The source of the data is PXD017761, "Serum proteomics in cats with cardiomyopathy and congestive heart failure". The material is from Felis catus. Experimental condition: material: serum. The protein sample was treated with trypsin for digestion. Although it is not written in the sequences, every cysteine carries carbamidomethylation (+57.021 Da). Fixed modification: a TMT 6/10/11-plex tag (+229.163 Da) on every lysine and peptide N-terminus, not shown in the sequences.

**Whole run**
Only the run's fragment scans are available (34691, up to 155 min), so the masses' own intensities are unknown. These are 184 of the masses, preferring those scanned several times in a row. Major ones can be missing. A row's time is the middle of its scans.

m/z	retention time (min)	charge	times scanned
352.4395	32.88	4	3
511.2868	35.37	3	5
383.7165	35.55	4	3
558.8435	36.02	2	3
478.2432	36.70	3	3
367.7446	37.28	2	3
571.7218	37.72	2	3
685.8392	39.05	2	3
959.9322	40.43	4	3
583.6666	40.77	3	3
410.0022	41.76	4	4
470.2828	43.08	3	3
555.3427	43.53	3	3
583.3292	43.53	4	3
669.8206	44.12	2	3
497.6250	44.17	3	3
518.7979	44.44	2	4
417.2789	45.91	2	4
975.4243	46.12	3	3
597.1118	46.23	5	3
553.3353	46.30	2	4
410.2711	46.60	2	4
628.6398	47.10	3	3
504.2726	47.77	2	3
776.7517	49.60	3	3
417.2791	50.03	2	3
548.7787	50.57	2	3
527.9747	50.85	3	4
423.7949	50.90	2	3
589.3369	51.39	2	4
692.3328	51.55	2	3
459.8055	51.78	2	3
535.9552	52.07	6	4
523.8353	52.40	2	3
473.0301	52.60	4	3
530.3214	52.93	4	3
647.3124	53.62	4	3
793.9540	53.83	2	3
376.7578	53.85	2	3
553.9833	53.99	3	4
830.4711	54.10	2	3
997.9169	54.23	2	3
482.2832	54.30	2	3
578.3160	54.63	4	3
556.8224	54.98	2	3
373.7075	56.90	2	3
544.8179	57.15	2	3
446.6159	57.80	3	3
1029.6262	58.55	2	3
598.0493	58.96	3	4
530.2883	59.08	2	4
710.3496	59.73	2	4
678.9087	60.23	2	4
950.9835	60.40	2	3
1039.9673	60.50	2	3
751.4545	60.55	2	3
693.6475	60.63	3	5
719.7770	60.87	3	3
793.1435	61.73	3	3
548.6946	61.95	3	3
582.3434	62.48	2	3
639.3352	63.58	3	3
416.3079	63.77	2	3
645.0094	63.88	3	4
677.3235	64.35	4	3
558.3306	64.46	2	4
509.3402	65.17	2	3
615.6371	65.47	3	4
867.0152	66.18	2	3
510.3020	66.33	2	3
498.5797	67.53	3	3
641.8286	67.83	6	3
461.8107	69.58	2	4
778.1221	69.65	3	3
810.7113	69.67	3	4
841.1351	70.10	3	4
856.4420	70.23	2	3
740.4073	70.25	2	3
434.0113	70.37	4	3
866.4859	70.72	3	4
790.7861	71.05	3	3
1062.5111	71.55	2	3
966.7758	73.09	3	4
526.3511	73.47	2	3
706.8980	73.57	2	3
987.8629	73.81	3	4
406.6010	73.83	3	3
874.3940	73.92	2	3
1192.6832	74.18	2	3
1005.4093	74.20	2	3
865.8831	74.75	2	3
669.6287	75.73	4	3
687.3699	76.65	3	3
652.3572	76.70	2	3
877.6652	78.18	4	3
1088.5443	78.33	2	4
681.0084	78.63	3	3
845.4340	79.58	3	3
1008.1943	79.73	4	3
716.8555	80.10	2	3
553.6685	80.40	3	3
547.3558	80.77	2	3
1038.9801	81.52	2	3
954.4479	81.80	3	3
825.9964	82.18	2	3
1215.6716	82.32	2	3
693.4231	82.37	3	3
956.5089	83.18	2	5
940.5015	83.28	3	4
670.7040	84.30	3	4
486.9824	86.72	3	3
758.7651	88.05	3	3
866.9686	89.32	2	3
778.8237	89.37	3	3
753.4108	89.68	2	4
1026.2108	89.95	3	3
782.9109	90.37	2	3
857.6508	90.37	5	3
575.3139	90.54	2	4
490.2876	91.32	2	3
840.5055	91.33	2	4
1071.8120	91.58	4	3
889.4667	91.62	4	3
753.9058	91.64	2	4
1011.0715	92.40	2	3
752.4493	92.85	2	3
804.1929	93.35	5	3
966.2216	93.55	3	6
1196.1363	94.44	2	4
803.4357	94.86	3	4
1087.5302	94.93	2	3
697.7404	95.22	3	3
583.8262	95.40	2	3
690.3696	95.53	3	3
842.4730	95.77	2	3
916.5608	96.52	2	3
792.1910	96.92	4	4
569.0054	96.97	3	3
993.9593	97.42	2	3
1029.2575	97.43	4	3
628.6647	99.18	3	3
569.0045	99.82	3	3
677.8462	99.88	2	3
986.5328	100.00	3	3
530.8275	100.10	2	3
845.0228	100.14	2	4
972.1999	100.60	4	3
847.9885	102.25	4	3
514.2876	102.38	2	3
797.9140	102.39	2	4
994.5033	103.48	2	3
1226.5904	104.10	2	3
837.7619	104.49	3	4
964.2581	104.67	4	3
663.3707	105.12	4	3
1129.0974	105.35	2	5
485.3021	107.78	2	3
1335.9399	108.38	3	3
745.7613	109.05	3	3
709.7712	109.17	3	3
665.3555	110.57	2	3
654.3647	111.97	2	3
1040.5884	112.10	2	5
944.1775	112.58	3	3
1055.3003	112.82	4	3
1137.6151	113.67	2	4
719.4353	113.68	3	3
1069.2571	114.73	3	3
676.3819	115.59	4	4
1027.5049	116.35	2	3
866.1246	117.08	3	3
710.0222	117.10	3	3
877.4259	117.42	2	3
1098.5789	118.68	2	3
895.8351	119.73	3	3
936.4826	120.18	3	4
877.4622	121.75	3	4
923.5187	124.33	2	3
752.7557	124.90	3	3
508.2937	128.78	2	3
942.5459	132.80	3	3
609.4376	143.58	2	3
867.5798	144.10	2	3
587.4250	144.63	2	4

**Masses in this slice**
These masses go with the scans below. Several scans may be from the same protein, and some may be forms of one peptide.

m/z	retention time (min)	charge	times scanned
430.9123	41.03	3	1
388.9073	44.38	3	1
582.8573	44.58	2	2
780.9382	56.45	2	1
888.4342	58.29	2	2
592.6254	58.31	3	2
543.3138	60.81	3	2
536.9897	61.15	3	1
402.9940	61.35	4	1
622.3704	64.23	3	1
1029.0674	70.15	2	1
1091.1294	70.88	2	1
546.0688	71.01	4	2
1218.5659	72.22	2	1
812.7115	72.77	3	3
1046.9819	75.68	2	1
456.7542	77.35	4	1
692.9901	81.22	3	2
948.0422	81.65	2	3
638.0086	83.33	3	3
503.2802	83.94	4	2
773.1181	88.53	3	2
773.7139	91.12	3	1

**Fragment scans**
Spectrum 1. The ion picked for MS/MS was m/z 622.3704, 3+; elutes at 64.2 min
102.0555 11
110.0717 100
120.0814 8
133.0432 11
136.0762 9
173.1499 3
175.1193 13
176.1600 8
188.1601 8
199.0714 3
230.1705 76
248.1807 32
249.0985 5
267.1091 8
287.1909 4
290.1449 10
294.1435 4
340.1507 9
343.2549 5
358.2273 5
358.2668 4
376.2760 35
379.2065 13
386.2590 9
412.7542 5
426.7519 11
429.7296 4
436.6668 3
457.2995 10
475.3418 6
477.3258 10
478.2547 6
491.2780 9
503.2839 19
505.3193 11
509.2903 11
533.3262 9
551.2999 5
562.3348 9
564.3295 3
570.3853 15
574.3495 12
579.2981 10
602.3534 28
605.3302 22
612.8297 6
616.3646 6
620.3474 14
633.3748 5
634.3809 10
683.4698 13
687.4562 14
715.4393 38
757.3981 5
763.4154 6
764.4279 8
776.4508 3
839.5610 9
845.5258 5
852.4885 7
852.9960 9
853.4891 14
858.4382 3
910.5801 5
First choice: QVLLVGAPTHDEK
Estimated confidence: confident, 99%
Fragment assignments:
102.0555  imm E
110.0717  imm H
230.1705  intact tag
358.2273  b_1
358.2668  y_1-H2O
376.2760  y_1
379.2065  y_4^2
429.7296  y_5^2
457.2995  b_2
478.2547  y_6^2
505.3193  y_2
570.3853  b_3
616.3646  p-H2O^3
620.3474  y_3
683.4698  b_4
757.3981  y_4
839.5610  b_6
858.4382  y_5
910.5801  b_7

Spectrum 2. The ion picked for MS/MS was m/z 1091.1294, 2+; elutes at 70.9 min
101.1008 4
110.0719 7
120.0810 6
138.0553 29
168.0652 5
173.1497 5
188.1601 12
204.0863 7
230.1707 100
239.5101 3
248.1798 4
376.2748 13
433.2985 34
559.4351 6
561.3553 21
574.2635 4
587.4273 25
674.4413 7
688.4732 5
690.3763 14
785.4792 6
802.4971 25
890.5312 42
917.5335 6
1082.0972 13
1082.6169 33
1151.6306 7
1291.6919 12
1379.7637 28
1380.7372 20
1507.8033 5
First choice: KTSDFNLDQLQGK
Estimated confidence: confident, 99%
Fragment assignments:
120.0810  imm F
230.1707  intact tag
376.2748  y_1
433.2985  y_2
559.4351  a_1
561.3553  y_3
587.4273  b_1
674.4413  y_4
688.4732  b_2
690.3763  b_8^2
785.4792  y_5-NH3
802.4971  y_5
890.5312  b_4
917.5335  y_6
1082.6169  p-NH3^2
1151.6306  b_6
1379.7637  b_8
1507.8033  b_9

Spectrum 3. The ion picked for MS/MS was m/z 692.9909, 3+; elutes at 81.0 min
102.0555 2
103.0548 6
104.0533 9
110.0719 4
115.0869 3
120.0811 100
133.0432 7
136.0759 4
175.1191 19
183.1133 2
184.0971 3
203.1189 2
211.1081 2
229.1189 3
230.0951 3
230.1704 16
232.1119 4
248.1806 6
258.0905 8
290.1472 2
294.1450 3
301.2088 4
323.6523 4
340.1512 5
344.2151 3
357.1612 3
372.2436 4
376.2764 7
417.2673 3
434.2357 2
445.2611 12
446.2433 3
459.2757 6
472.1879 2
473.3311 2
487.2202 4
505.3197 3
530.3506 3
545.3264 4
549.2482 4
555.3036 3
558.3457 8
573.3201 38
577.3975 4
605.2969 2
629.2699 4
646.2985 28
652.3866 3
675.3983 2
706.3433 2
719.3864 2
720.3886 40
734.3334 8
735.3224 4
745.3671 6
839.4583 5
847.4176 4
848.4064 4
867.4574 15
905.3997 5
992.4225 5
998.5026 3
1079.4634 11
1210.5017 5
First choice: AASNFFMSSCVPCVDR
Estimated confidence: confident, 99%
Fragment assignments:
104.0533  imm M
120.0811  imm F
133.0432  imm C(cam)
175.1191  y_1
230.0951  int PC-CO
230.1704  intact tag
258.0905  int PC
290.1472  y_2
301.2088  b_1
323.6523  y_5^2
357.1612  int CVP
372.2436  b_2
459.2757  b_3
472.1879  int PCVD
545.3264  a_4
549.2482  y_4
555.3036  b_4-H2O
573.3201  b_4
629.2699  y_5-NH3
646.2985  y_5
720.3886  b_5
745.3671  y_6
839.4583  a_6
867.4574  b_6
905.3997  y_7
992.4225  y_8
998.5026  b_7
1079.4634  y_9
1210.5017  y_10

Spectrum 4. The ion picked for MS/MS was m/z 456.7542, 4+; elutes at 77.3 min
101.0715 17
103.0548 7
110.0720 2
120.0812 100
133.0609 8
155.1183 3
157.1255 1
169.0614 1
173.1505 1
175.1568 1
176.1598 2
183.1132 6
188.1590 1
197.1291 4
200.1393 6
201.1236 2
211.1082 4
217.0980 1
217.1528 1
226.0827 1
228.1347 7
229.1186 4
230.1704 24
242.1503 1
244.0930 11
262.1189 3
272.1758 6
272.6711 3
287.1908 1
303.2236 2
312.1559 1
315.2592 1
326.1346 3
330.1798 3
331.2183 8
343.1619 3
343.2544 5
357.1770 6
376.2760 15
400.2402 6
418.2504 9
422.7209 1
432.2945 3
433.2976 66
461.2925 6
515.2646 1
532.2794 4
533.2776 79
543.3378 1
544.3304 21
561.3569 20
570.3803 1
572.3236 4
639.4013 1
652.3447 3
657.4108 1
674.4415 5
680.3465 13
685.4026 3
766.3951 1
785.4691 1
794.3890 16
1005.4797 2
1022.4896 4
Compared with scan 2, this peptide measures about 357.26 Da lighter. Recurring here: scan 2's y_1, y_2, y_3 and y_4. Shifted by that mass: scan 2's b_2 to 331.2183 (b_1 here), b_4 to 533.2776 (b_3 here), b_6 to 794.3890 (b_5 here).
First choice: TSDFNLDQLQGK
Estimated confidence: confident, 99%
Fragment assignments:
101.0715  imm Q
120.0812  imm F
200.1393  int NL-CO
201.1236  int LD-CO
217.1528  y_2^2
228.1347  int NL
229.1186  int LD
230.1704  intact tag
242.1503  int QL
244.0930  int DQ
262.1189  int FN
272.6711  y_3-NH3^2
303.2236  a_1
331.2183  b_1
343.1619  int NLD
357.1770  int LDQ
376.2760  y_1
400.2402  b_2-H2O
418.2504  b_2
433.2976  y_2
515.2646  b_3-H2O
533.2776  b_3
544.3304  y_3-NH3
561.3569  y_3
657.4108  y_4-NH3
674.4415  y_4
680.3465  b_4
766.3951  a_5
785.4691  y_5-NH3
794.3890  b_5
1005.4797  b_7-NH3

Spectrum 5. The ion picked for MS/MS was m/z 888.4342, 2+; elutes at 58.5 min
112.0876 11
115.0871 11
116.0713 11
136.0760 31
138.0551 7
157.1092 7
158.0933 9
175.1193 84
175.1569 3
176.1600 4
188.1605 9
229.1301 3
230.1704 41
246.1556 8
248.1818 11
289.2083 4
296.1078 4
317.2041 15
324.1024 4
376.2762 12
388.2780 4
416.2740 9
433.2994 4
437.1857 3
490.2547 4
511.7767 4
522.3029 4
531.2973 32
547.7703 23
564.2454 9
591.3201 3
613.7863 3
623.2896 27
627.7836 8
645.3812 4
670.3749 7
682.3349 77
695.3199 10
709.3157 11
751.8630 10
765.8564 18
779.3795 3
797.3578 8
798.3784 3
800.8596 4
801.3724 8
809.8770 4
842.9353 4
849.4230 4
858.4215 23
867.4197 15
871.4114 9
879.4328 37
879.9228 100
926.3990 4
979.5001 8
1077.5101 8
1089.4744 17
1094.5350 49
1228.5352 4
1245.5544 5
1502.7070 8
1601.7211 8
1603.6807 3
First choice: SVDRYEDCYLAR
Estimated confidence: confident, 99%
Fragment assignments:
112.0876  imm R-NH3
136.0760  imm Y
157.1092  y_1-H2O
158.0933  y_1-NH3
175.1193  y_1
229.1301  y_2-NH3
230.1704  intact tag
246.1556  y_2
289.2083  a_1
296.1078  int CY-CO
317.2041  b_1
324.1024  int CY
388.2780  a_2
416.2740  b_2
437.1857  int CYL
490.2547  b_6^2
522.3029  y_4
531.2973  b_3
547.7703  b_7^2
623.2896  y_9^2
627.7836  b_8^2
670.3749  b_4-NH3
682.3349  y_5
709.3157  b_9^2
765.8564  b_10^2
797.3578  y_6
801.3724  b_11^2
879.4328  p-H2O^2
879.9228  p-NH3^2
926.3990  y_7
979.5001  b_6
1077.5101  b_7-NH3
1089.4744  y_8
1094.5350  b_7
1228.5352  y_9-NH3
1245.5544  y_9
1601.7211  b_11

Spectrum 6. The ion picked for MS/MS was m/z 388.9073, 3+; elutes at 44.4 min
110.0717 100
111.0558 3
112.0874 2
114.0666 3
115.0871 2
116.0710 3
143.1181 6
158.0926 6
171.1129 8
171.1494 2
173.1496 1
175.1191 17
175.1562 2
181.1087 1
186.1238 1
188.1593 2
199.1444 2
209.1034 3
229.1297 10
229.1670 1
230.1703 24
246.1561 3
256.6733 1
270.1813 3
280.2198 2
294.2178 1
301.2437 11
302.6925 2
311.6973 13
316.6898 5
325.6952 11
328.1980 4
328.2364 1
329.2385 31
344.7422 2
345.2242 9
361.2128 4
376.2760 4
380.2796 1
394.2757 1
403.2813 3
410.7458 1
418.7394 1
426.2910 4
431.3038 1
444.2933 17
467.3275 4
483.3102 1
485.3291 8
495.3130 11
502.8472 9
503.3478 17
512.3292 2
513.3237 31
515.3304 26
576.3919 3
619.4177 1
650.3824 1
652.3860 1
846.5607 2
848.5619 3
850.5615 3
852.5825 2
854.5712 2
First choice: VPSHAVVAR
Estimated confidence: confident, 99%
Fragment assignments:
110.0717  imm H
112.0874  imm R-NH3
143.1181  int AV-CO
158.0926  y_1-NH3
171.1129  int AV
171.1494  int VV-CO
175.1191  y_1
181.1087  int HA-CO
199.1444  int VV
209.1034  int HA
229.1297  y_2-NH3
230.1703  intact tag
246.1561  y_2
270.1813  int AVV
301.2437  a_1
316.6898  b_4-H2O^2
325.6952  b_4^2
328.1980  y_3-NH3
329.2385  b_1
345.2242  y_3
361.2128  b_5^2
410.7458  b_6^2
418.7394  y_8^2
426.2910  b_2
444.2933  y_4
485.3291  a_3
495.3130  b_3-H2O
513.3237  b_3
515.3304  y_5
650.3824  b_4
652.3860  y_6

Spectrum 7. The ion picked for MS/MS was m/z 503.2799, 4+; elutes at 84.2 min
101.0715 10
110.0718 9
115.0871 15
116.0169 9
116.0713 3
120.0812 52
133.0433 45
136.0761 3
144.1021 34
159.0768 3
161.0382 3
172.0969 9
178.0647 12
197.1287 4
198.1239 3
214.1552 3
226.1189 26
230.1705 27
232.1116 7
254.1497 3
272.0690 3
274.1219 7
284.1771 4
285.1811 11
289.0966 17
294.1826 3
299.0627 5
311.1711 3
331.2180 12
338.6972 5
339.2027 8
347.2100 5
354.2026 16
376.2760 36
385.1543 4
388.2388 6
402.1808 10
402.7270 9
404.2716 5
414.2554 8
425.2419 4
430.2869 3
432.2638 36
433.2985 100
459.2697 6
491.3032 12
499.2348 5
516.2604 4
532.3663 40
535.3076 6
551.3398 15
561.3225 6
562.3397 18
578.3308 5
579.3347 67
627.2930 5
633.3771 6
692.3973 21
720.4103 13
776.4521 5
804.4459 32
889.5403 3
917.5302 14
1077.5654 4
First choice: TTFPQLCQLCVGK
Estimated confidence: confident, 99%
Fragment assignments:
101.0715  imm Q
120.0812  imm F
133.0433  imm C(cam)
198.1239  int PQ-CO
226.1189  int PQ
230.1705  intact tag
274.1219  int LC
289.0966  int CQ
331.2180  b_1
339.2027  int PQL
376.2760  y_1
402.1808  int QLC
404.2716  a_2
414.2554  b_2-H2O
432.2638  b_2
433.2985  y_2
499.2348  int PQLC
532.3663  y_3
551.3398  a_3
561.3225  b_3-H2O
579.3347  b_3
627.2930  int PQLCQ
692.3973  y_4
776.4521  a_5
804.4459  b_5
889.5403  a_6
917.5302  b_6
1077.5654  b_7

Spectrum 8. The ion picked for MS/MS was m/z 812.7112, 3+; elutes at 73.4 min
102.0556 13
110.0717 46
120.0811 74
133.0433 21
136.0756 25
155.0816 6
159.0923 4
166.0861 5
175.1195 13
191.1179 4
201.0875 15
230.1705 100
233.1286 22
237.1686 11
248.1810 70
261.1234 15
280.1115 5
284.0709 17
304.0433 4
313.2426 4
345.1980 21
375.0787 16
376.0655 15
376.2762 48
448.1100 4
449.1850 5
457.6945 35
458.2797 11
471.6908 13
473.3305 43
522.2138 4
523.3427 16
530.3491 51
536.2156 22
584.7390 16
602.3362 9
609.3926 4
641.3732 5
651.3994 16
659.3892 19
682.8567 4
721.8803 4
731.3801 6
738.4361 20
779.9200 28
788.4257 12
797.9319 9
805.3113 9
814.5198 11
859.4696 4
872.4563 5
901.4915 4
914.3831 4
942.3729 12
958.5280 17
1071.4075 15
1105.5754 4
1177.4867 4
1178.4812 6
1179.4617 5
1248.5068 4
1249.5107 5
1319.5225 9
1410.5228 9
First choice: CACSN(-nh3)HEPYFGYSGAFK
Estimated confidence: leaning, 70%
Fragment assignments:
102.0556  imm E
110.0717  imm H
120.0811  imm F
133.0433  imm C(cam)
136.0756  imm Y
230.1705  intact tag
376.2762  y_1
471.6908  b_6^2
523.3427  y_2
536.2156  b_7^2
584.7390  b_8^2
651.3994  y_4
738.4361  y_5
805.3113  b_5
901.4915  y_6
914.3831  a_6
942.3729  b_6
958.5280  y_7
1071.4075  b_7
1105.5754  y_8

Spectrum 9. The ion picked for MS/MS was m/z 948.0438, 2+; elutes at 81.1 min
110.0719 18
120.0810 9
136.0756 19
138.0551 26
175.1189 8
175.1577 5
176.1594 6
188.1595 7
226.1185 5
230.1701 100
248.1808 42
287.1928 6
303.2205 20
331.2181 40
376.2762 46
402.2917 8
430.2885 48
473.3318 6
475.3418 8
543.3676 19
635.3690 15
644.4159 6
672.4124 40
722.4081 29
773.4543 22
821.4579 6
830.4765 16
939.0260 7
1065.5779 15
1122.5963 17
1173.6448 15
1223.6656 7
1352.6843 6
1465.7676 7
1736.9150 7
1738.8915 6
First choice: TVLETGPFVSCVK
Estimated confidence: confident, 99%
Fragment assignments:
120.0810  imm F
230.1701  intact tag
303.2205  a_1
331.2181  b_1
376.2762  y_1
402.2917  a_2
430.2885  b_2
475.3418  y_2
543.3676  b_3
635.3690  y_3
644.4159  a_4
672.4124  b_4
722.4081  y_4
773.4543  b_5
821.4579  y_5
830.4765  b_6
939.0260  p-H2O^2
1065.5779  y_7
1122.5963  y_8
1173.6448  b_9
1223.6656  y_9
1352.6843  y_10
1465.7676  y_11

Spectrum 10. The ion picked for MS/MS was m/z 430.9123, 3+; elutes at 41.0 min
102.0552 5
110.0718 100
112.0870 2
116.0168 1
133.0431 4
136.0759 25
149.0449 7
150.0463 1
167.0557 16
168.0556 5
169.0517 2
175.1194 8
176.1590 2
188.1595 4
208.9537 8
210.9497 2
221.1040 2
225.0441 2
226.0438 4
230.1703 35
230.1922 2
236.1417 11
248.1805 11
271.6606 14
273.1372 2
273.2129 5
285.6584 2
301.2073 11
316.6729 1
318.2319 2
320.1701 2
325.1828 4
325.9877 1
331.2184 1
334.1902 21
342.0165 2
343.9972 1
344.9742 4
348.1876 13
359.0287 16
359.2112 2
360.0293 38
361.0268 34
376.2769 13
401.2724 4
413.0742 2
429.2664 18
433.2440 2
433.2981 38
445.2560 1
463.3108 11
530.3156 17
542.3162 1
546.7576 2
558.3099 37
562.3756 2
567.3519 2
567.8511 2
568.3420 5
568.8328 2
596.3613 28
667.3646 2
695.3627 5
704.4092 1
First choice: AQEHYGK
Estimated confidence: confident, 99%
Fragment assignments:
102.0552  imm E
110.0718  imm H
136.0759  imm Y
230.1703  intact tag
273.2129  a_1
301.2073  b_1
348.1876  b_4^2
376.2769  y_1
401.2724  a_2
429.2664  b_2
433.2981  y_2
530.3156  a_3
558.3099  b_3
596.3613  y_3
695.3627  b_4

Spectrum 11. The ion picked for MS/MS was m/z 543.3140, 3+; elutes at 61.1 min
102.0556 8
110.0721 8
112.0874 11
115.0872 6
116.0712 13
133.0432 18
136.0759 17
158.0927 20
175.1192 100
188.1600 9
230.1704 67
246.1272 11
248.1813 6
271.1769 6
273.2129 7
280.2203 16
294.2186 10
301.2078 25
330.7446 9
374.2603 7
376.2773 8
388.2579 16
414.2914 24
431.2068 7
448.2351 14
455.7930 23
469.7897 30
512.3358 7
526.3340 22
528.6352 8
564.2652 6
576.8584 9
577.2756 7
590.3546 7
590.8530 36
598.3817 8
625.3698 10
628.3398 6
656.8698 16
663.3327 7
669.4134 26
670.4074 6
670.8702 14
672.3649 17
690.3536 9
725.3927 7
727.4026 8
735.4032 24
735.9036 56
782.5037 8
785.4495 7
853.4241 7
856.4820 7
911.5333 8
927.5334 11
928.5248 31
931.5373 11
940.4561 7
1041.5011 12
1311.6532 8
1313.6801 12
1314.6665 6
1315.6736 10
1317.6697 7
First choice: KTSYLECIR
Estimated confidence: confident, 99%
Fragment assignments:
102.0556  imm E
112.0874  imm R-NH3
133.0432  imm C(cam)
136.0759  imm Y
158.0927  y_1-NH3
175.1192  y_1
230.1704  intact tag
271.1769  y_2-NH3
294.2186  b_1^2
388.2579  b_3^2
431.2068  y_3-NH3
448.2351  y_3
469.7897  b_4^2
526.3340  b_5^2
577.2756  y_4
590.8530  b_6^2
670.8702  b_7^2
690.3536  y_5
727.4026  b_8^2
853.4241  y_6
940.4561  y_7
1041.5011  y_8

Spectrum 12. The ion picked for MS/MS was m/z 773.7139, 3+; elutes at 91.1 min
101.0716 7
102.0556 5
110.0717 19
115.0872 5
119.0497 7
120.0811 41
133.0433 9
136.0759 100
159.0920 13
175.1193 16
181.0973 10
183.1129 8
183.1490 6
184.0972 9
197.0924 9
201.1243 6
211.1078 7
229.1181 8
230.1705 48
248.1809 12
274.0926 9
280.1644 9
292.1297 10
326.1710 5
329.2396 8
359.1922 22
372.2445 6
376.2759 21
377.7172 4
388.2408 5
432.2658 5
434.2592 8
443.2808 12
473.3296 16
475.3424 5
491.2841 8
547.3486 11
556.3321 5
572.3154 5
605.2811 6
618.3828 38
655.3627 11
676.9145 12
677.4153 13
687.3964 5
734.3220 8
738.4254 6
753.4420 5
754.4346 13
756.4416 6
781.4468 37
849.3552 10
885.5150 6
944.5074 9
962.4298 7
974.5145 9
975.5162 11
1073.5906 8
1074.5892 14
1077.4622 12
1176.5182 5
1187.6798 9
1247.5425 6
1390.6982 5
First choice: GFLAYYQAVDLDECAAQR
Estimated confidence: confident, 99%
Fragment assignments:
101.0716  imm Q
102.0556  imm E
120.0811  imm F
133.0433  imm C(cam)
136.0759  imm Y
175.1193  y_1
230.1705  intact tag
434.2592  b_2
547.3486  b_3
605.2811  y_5
618.3828  b_4
734.3220  y_6
781.4468  b_5
849.3552  y_7
944.5074  b_6
962.4298  y_8
1077.4622  y_9
1176.5182  y_10

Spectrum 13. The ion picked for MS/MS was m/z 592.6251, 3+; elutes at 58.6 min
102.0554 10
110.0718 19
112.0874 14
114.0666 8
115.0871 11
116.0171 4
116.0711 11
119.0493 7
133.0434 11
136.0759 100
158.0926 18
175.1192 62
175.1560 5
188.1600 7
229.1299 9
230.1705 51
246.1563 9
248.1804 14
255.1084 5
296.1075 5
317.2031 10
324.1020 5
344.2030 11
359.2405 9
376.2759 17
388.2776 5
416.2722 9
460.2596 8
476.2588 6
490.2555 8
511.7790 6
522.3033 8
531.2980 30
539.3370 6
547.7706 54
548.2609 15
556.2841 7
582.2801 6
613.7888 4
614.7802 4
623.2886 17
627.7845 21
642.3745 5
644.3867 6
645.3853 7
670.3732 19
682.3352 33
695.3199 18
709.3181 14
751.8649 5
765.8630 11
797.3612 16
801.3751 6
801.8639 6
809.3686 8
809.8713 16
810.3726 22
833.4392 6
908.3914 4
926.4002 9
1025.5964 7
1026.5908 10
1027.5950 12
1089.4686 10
Same neutral mass as scan 5, at another charge and at about the same time. The peaks in common include that scan's y_1, y_2, y_4, y_5, y_6, y_7, y_8 and y_9^2.
First choice: SVDRYEDCYLAR
Estimated confidence: confident, 99%
Fragment assignments:
102.0554  imm E
112.0874  imm R-NH3
133.0434  imm C(cam)
136.0759  imm Y
158.0926  y_1-NH3
175.1192  y_1
229.1299  y_2-NH3
230.1705  intact tag
246.1563  y_2
296.1075  int CY-CO
317.2031  b_1
324.1020  int CY
344.2030  b_4^2
359.2405  y_3
388.2776  a_2
416.2722  b_2
490.2555  b_6^2
522.3033  y_4
531.2980  b_3
547.7706  b_7^2
614.7802  y_9-NH3^2
623.2886  y_9^2
627.7845  b_8^2
670.3732  b_4-NH3
682.3352  y_5
709.3181  b_9^2
765.8630  b_10^2
797.3612  y_6
801.3751  b_11^2
833.4392  b_5-NH3
908.3914  y_7-H2O
926.4002  y_7
1089.4686  y_8

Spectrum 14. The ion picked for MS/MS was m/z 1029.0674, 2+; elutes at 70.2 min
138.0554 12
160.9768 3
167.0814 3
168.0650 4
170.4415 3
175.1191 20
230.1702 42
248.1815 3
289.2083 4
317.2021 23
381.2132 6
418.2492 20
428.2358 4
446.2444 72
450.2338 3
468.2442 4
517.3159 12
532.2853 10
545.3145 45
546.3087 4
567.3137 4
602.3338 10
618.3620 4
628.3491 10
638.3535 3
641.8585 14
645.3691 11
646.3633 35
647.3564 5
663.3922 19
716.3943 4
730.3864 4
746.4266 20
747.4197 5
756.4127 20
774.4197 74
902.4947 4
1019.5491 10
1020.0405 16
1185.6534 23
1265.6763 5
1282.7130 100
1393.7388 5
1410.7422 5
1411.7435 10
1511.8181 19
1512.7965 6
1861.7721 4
First choice: no confident match

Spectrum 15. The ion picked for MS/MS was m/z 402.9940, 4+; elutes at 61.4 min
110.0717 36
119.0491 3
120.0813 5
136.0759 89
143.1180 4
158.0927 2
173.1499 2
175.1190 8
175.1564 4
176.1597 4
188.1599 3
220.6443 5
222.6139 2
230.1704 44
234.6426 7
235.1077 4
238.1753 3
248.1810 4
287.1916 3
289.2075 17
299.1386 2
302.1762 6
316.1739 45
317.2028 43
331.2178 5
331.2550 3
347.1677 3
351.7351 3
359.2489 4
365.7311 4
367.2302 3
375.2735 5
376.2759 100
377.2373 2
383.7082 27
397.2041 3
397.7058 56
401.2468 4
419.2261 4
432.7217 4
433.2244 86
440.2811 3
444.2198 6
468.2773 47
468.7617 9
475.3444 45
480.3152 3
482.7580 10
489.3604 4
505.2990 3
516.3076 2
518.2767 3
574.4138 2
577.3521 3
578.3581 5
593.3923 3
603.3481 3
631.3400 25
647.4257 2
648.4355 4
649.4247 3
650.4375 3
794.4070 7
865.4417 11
First choice: THYYAVAVVK
Estimated confidence: confident, 99%
Fragment assignments:
110.0717  imm H
136.0759  imm Y
230.1704  intact tag
234.6426  b_2^2
235.1077  int YA
238.1753  y_2^2
316.1739  b_3^2
331.2178  b_1
359.2489  y_1-NH3
376.2759  y_1
397.7058  b_4^2
433.2244  b_5^2
440.2811  a_2
468.2773  b_2
475.3444  y_2
482.7580  b_6^2
518.2767  b_7^2
574.4138  y_3
603.3481  a_3
631.3400  b_3
794.4070  b_4
865.4417  b_5

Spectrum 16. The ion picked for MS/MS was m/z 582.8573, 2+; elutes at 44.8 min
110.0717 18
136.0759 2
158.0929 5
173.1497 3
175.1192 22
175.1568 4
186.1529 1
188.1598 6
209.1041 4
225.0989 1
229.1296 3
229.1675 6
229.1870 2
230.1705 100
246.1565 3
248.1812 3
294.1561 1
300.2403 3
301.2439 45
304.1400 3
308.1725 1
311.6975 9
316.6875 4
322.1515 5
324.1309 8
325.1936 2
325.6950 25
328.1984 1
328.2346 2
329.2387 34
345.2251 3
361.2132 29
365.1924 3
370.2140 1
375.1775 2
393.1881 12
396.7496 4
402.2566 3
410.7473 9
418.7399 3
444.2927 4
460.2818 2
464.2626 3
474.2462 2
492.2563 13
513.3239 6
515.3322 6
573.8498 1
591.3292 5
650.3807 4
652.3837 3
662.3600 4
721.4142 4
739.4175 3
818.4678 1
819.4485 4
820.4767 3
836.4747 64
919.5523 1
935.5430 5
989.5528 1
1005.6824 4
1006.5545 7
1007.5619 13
The same neutral mass as scan 6, at another charge and at about the same time. Shared peaks include scan 6's b_6^2, y_1, y_2, y_3, y_4, y_5, y_6 and y_8^2.
First choice: VPSHAVVAR
Estimated confidence: confident, 99%
Fragment assignments:
110.0717  imm H
158.0929  y_1-NH3
175.1192  y_1
209.1041  int HA
225.0989  int SH
229.1296  y_2-NH3
230.1705  intact tag
246.1565  y_2
301.2439  a_1
304.1400  int PSH-H2O
308.1725  int HAV
316.6875  b_4-H2O^2
322.1515  int PSH
325.6950  b_4^2
328.1984  y_3-NH3
329.2387  b_1
345.2251  y_3
361.2132  b_5^2
370.2140  y_7^2
393.1881  int PSHA
410.7473  b_6^2
418.7399  y_8^2
444.2927  y_4
460.2818  b_7^2
492.2563  int PSHAV
513.3239  b_3
515.3322  y_5
573.8498  p-H2O^2
591.3292  int PSHAVV
650.3807  b_4
652.3837  y_6
721.4142  b_5
739.4175  y_7
818.4678  y_8-H2O
819.4485  y_8-NH3
836.4747  y_8
919.5523  b_7

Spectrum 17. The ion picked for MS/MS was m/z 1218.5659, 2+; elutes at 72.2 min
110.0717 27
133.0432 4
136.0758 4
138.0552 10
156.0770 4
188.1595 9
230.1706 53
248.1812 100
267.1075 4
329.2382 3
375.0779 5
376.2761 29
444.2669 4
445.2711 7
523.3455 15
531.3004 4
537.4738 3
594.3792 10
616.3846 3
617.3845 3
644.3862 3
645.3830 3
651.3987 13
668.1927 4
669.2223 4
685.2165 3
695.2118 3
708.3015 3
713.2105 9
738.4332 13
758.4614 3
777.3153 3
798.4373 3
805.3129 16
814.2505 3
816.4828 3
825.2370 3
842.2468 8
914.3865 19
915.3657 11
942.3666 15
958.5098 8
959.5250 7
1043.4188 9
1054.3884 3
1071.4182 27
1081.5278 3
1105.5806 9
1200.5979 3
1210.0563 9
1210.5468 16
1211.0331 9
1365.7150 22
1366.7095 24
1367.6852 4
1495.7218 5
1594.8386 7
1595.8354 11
First choice: CACSN(-nh3)HEPYFGYSGAFK
Estimated confidence: leaning, 75%
Fragment assignments:
110.0717  imm H
133.0432  imm C(cam)
136.0758  imm Y
230.1706  intact tag
376.2761  y_1
523.3455  y_2
594.3792  y_3
651.3987  y_4
708.3015  b_4
738.4332  y_5
777.3153  a_5
805.3129  b_5
942.3666  b_6
958.5098  y_7
1043.4188  a_7
1054.3884  b_7-NH3
1071.4182  b_7
1105.5806  y_8
1210.0563  p-NH3^2
1365.7150  y_10
1366.7095  y_10 M+1

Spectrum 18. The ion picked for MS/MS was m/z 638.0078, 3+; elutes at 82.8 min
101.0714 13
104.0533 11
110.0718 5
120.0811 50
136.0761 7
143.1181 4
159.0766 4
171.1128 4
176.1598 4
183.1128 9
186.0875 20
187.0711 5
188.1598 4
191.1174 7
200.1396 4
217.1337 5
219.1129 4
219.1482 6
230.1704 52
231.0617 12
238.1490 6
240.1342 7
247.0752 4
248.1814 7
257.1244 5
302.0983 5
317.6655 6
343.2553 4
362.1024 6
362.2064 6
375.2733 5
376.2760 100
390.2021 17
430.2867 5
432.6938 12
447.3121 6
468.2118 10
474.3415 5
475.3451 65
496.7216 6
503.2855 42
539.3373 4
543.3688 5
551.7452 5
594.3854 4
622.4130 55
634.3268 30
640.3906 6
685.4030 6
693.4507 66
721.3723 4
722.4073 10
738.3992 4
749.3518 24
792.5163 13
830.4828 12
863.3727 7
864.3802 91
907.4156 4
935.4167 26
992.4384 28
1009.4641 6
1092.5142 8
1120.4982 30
First choice: CLMDDAGQVAFVK
Estimated confidence: confident, 99%
Fragment assignments:
101.0714  imm Q
104.0533  imm M
120.0811  imm F
143.1181  int VA-CO
159.0766  int DA-CO
171.1128  int VA
186.0875  int GQ
187.0711  int DA
191.1174  int AF-CO
219.1129  int AF
230.1704  intact tag
231.0617  int DD
247.0752  int MD
257.1244  int AGQ
302.0983  int DDA
362.1024  int MDD
362.2064  a_1
376.2760  y_1
390.2021  b_1
475.3451  y_2
503.2855  b_2
622.4130  y_3
634.3268  b_3
693.4507  y_4
749.3518  b_4
792.5163  y_5
864.3802  b_5
935.4167  b_6
992.4384  b_7
1120.4982  b_8

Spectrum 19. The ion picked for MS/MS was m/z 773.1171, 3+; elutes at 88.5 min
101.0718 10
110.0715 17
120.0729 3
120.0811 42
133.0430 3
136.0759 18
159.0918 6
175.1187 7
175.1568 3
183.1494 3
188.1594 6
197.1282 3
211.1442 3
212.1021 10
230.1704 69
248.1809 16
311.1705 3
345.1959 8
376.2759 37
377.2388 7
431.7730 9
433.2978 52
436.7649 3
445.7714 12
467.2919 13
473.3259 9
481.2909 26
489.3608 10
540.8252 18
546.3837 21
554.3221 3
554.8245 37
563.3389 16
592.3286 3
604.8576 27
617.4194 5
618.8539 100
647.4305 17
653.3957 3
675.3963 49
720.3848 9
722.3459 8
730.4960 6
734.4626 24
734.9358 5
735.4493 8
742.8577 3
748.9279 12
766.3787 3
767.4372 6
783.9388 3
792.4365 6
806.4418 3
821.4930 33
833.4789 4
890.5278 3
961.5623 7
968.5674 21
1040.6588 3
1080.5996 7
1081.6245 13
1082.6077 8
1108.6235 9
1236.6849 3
First choice: DKSTAFQLFSSTLGK
Estimated confidence: confident, 99%
Fragment assignments:
101.0718  imm Q
120.0811  imm F
230.1704  intact tag
345.1959  b_1
376.2759  y_1
433.2978  y_2
436.7649  b_4-H2O^2
445.7714  b_4^2
481.2909  b_5^2
546.3837  y_3
554.8245  b_6^2
618.8539  b_7^2
647.4305  y_4
675.3963  b_8^2
734.4626  y_5
748.9279  b_9^2
767.4372  p-NH3^3
783.9388  b_10-NH3^2
792.4365  b_10^2
821.4930  y_6
890.5278  b_4
961.5623  b_5
968.5674  y_7
1236.6849  b_7

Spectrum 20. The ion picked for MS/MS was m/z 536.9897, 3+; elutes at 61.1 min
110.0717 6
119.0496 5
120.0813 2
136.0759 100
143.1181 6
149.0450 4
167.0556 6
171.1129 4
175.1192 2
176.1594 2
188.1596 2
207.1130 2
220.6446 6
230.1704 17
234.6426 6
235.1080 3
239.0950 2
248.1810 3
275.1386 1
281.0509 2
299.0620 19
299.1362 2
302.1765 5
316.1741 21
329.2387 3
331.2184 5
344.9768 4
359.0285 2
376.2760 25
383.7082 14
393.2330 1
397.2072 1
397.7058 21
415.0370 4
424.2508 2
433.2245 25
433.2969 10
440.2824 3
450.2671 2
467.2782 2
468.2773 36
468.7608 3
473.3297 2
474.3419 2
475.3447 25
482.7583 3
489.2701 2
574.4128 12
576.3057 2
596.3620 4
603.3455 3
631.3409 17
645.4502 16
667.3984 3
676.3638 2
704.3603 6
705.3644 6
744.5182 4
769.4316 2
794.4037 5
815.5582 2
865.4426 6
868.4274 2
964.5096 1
The same neutral mass as scan 15, at another charge and at about the same time. Shared peaks include scan 15's b_4, b_4^2, b_5, b_5^2, b_6^2, y_1, y_2 and y_3.
First choice: THYYAVAVVK
Estimated confidence: confident, 99%
Fragment assignments:
110.0717  imm H
136.0759  imm Y
143.1181  int AV-CO
171.1129  int AV
207.1130  int YA-CO
230.1704  intact tag
234.6426  b_2^2
235.1080  int YA
316.1741  b_3^2
331.2184  b_1
376.2760  y_1
397.7058  b_4^2
433.2245  b_5^2
440.2824  a_2
450.2671  b_2-H2O
468.2773  b_2
475.3447  y_2
482.7583  b_6^2
574.4128  y_3
603.3455  a_3
631.3409  b_3
645.4502  y_4
744.5182  y_5
794.4037  b_4
815.5582  y_6
865.4426  b_5
964.5096  b_6
Looks chimeric with: VCSQYAAYGK (3+), giving y_2 433.2969, b_2 489.2701, b_3 576.3057, y_3 596.3620, y_4 667.3984, b_4 704.3603

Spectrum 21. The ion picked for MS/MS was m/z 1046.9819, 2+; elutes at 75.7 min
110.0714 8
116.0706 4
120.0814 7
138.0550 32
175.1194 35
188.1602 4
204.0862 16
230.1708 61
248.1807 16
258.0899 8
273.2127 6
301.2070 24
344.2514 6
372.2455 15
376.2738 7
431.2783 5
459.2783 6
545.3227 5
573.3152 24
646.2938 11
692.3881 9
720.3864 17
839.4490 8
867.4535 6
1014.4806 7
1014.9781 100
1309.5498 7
Against scan 3, the neutral mass is about 16.00 Da heavier. Recurring here: that scan's b_1, b_2, b_3, b_4, b_5, b_6, y_1 and y_5. Shifted by that mass: scan 3's b_7 to 1014.4806.
First choice: AASNFFM(ox)SSCVPCVDR
Estimated confidence: confident, 99%
Fragment assignments:
120.0814  imm F
175.1194  y_1
230.1708  intact tag
273.2127  a_1
301.2070  b_1
344.2514  a_2
372.2455  b_2
431.2783  a_3
459.2783  b_3
545.3227  a_4
573.3152  b_4
646.2938  y_5
692.3881  a_5
720.3864  b_5
867.4535  b_6
1014.4806  b_7
1014.9781  p-CH4SO^2

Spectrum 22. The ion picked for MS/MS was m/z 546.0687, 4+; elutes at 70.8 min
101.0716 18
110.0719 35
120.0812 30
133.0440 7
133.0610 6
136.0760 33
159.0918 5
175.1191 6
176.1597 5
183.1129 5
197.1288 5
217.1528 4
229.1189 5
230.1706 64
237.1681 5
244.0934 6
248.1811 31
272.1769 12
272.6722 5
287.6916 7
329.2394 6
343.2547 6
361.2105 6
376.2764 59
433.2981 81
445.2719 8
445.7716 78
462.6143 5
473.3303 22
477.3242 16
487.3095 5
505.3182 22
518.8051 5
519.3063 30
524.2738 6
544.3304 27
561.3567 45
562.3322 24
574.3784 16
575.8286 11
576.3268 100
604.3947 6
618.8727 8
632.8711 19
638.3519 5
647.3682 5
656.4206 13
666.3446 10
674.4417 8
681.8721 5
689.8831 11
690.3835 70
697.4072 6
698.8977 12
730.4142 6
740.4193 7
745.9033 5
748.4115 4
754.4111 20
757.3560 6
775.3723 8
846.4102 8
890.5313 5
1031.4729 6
The same neutral mass as scan 2, at another charge and at about the same time. The peaks in common include scan 2's b_4, b_8^2, y_1, y_2, y_3 and y_4.
First choice: KTSDFNLDQLQGK
Estimated confidence: confident, 99%
Fragment assignments:
101.0716  imm Q
120.0812  imm F
217.1528  y_2^2
229.1189  int LD
230.1706  intact tag
244.0934  int DQ
272.6722  y_3-NH3^2
376.2764  y_1
433.2981  y_2
445.7716  b_4^2
519.3063  b_5^2
544.3304  y_3-NH3
561.3567  y_3
576.3268  b_6^2
632.8711  b_7^2
674.4417  y_4
681.8721  b_8-NH3^2
690.3835  b_8^2
745.9033  b_9-NH3^2
754.4111  b_9^2
890.5313  b_4

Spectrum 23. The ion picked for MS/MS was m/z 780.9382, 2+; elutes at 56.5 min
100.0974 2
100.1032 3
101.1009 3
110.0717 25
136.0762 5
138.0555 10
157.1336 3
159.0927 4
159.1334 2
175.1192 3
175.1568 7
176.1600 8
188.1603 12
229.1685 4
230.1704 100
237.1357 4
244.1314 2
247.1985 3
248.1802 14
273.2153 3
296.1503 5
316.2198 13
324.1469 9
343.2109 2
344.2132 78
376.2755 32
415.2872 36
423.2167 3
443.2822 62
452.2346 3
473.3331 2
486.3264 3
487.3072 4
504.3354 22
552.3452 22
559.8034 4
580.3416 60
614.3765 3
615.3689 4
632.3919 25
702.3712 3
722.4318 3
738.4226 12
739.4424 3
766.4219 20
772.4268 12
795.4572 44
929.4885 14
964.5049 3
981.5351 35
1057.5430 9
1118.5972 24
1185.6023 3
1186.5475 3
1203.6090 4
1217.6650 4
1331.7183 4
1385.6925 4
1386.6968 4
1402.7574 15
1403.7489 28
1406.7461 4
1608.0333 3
First choice: NVHWYQQK
Estimated confidence: confident, 99%
Fragment assignments:
110.0717  imm H
136.0762  imm Y
159.0927  imm W
230.1704  intact tag
237.1357  int VH
296.1503  int HW-CO
316.2198  a_1
324.1469  int HW
344.2132  b_1
376.2755  y_1
415.2872  a_2
423.2167  int VHW
443.2822  b_2
486.3264  y_2-H2O
487.3072  y_2-NH3
504.3354  y_2
552.3452  a_3
559.8034  y_6^2
580.3416  b_3
615.3689  y_3-NH3
632.3919  y_3
738.4226  a_4
766.4219  b_4
772.4268  p-NH3^2
795.4572  y_4
929.4885  b_5
964.5049  y_5-NH3
981.5351  y_5
1057.5430  b_6
1118.5972  y_6
1185.6023  b_7
1217.6650  y_7

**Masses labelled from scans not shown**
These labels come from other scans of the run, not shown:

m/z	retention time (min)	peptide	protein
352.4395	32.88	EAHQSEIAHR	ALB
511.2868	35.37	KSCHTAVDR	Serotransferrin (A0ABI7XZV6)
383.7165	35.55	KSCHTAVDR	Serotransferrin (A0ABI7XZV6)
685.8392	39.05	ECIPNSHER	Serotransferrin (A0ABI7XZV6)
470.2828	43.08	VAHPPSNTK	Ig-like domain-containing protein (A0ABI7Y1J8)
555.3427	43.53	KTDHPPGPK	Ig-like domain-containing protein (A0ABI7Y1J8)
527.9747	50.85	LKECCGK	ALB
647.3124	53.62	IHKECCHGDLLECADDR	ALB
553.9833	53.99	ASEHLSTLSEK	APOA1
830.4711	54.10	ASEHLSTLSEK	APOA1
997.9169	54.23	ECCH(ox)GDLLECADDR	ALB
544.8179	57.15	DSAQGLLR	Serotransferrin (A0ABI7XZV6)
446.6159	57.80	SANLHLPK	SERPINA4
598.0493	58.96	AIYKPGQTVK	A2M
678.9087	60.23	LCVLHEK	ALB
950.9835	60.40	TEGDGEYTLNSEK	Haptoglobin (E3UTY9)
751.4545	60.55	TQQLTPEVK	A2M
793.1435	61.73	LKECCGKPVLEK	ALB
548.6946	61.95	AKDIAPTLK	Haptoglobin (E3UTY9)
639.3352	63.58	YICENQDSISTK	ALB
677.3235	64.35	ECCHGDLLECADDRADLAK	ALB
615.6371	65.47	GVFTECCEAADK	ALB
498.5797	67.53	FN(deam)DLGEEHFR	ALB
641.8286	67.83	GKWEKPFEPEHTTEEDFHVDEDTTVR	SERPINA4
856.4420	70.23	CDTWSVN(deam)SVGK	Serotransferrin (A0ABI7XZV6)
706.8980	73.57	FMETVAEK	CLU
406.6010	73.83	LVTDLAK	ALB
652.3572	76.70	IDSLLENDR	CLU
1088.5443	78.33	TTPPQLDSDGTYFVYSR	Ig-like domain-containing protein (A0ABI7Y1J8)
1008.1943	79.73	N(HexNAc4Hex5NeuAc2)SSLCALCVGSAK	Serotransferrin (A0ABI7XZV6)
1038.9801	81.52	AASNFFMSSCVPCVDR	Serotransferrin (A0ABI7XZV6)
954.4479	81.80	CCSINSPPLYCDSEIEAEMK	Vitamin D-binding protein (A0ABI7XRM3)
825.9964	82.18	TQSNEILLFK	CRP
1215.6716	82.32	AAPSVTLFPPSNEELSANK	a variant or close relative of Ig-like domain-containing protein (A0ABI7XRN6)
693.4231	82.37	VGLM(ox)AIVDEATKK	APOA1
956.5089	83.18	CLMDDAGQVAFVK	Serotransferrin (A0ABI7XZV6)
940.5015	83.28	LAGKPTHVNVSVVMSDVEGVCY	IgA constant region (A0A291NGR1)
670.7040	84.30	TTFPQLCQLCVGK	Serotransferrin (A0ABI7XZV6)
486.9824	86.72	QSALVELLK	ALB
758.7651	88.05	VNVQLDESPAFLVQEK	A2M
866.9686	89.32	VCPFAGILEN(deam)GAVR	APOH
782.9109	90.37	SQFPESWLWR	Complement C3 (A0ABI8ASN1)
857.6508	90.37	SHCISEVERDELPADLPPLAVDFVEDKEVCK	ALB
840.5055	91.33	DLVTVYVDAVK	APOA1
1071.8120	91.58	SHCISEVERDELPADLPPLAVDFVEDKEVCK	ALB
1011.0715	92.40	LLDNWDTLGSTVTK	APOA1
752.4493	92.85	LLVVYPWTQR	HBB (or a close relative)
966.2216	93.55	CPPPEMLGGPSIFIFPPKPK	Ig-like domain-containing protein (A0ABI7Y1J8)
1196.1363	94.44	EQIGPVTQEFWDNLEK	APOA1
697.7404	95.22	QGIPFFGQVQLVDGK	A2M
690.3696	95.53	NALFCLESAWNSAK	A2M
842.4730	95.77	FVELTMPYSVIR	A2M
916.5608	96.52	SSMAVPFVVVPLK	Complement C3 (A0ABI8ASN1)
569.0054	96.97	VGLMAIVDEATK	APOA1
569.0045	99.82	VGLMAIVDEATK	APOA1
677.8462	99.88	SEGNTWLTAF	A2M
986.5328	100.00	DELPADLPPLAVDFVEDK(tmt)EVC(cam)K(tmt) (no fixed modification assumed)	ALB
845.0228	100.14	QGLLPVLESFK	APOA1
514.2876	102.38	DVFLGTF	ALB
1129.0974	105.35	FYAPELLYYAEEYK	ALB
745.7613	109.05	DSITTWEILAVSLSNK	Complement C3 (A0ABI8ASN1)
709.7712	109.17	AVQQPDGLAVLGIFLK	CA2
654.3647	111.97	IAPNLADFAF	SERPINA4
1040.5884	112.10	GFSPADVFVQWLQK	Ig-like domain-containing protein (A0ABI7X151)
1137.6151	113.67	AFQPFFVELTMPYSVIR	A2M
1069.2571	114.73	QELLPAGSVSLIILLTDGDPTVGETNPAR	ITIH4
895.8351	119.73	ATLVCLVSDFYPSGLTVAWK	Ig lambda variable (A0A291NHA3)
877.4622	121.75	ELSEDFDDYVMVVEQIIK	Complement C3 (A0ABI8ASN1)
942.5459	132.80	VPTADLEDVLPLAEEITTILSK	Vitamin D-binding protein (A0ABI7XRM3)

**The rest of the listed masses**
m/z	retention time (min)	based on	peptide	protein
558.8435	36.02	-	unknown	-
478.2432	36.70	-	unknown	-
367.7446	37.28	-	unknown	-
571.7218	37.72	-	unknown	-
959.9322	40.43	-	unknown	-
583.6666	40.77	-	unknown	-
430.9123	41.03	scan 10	AQEHYGK	Serotransferrin (A0ABI7XZV6)
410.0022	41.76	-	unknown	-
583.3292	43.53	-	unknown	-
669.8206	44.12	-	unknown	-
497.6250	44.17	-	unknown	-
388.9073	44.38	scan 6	VPSHAVVAR	Serotransferrin (A0ABI7XZV6)
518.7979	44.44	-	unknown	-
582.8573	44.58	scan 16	VPSHAVVAR	Serotransferrin (A0ABI7XZV6)
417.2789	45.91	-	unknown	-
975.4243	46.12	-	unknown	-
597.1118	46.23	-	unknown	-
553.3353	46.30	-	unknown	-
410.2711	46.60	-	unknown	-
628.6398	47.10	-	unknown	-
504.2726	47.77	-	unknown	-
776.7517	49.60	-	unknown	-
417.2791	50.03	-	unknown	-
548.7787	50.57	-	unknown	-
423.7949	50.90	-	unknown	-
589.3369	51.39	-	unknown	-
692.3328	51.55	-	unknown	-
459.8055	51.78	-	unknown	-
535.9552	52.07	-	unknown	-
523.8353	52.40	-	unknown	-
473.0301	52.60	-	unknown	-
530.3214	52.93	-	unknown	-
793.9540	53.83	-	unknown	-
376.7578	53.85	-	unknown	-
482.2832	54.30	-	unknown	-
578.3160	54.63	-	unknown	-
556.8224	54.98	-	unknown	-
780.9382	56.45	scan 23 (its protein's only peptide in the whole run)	NVHWYQQK	Ig-like domain-containing protein (A0ABI7ZW30) (rests on one peptide)
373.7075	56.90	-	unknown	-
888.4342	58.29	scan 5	SVDRYEDCYLAR	Serotransferrin (A0ABI7XZV6)
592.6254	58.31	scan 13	SVDRYEDCYLAR	Serotransferrin (A0ABI7XZV6)
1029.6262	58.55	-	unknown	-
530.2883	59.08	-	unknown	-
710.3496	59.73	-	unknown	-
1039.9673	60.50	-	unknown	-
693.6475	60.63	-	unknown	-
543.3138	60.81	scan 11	KTSYLECIR	Serotransferrin (A0ABI7XZV6)
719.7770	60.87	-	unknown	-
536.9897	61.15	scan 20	THYYAVAVVK	Serotransferrin (A0ABI7XZV6)
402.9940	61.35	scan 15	THYYAVAVVK	Serotransferrin (A0ABI7XZV6)
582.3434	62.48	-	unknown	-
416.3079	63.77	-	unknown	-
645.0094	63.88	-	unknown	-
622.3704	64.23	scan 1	QVLLVGAPTHDEK	GPLD1
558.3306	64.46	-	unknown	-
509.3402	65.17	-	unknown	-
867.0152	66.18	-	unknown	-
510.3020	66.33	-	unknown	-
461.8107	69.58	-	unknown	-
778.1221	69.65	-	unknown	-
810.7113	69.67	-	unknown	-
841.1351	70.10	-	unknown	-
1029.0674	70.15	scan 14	unknown	-
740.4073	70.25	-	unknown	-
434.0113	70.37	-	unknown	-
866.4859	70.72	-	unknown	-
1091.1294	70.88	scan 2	KTSDFNLDQLQGK	Serotransferrin (A0ABI7XZV6)
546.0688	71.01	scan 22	KTSDFNLDQLQGK	Serotransferrin (A0ABI7XZV6)
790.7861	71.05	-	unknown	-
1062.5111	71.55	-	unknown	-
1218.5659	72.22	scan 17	CACSN(-nh3)HEPYFGYSGAFK (uncertain)	Serotransferrin (A0ABI7XZV6), if the peptide is right
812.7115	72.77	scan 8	CACSN(-nh3)HEPYFGYSGAFK (uncertain)	Serotransferrin (A0ABI7XZV6), if the peptide is right
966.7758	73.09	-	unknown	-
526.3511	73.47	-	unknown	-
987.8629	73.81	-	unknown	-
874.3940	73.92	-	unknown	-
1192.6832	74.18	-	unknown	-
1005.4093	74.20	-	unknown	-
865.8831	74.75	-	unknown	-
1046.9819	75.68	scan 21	AASNFFM(ox)SSCVPCVDR	Serotransferrin (A0ABI7XZV6)
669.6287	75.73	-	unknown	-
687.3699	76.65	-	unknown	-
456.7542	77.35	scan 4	TSDFNLDQLQGK	Serotransferrin (A0ABI7XZV6)
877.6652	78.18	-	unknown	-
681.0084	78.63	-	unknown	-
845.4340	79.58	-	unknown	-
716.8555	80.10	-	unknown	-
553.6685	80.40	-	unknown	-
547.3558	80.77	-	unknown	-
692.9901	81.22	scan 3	AASNFFMSSCVPCVDR	Serotransferrin (A0ABI7XZV6)
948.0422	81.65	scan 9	TVLETGPFVSCVK	Serotransferrin (A0ABI7XZV6)
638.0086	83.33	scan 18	CLMDDAGQVAFVK	Serotransferrin (A0ABI7XZV6)
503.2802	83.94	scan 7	TTFPQLCQLCVGK	Serotransferrin (A0ABI7XZV6)
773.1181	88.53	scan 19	DKSTAFQLFSSTLGK	Serotransferrin (A0ABI7XZV6)
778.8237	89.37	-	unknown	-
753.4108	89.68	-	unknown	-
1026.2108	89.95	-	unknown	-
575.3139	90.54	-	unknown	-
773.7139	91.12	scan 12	GFLAYYQAVDLDECAAQR	C1R
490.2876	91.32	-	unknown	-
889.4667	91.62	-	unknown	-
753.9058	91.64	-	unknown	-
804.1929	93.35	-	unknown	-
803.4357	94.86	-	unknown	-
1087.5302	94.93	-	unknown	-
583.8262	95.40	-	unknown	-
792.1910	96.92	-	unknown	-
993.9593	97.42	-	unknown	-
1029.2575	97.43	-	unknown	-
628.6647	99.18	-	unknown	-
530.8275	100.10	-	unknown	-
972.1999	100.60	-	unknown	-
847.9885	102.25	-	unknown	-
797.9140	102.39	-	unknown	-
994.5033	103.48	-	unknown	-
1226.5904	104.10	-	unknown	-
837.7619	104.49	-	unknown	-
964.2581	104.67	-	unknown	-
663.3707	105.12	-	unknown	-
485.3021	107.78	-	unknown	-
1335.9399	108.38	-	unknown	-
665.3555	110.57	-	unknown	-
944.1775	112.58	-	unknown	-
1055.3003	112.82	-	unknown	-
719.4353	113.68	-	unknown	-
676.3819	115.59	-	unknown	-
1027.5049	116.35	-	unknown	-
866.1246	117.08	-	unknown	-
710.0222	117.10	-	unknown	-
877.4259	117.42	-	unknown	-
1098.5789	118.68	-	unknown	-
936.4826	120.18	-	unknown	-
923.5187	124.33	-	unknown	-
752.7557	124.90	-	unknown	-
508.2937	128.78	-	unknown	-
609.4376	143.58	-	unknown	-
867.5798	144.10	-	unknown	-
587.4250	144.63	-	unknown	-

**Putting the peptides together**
- Scans 2, 3, 4, 5, 6, 7, 9, 10, 11, 13, 15, 16, 18, 19, 20, 21 and 22: 12 peptides of Serotransferrin (TF, A0ABI7XZV6). These scans cover residues 48-69, 112-134, 168-196, 218-230, 258-278 and 294-315 of its 708 residues. Scans 8 and 17 may belong here too.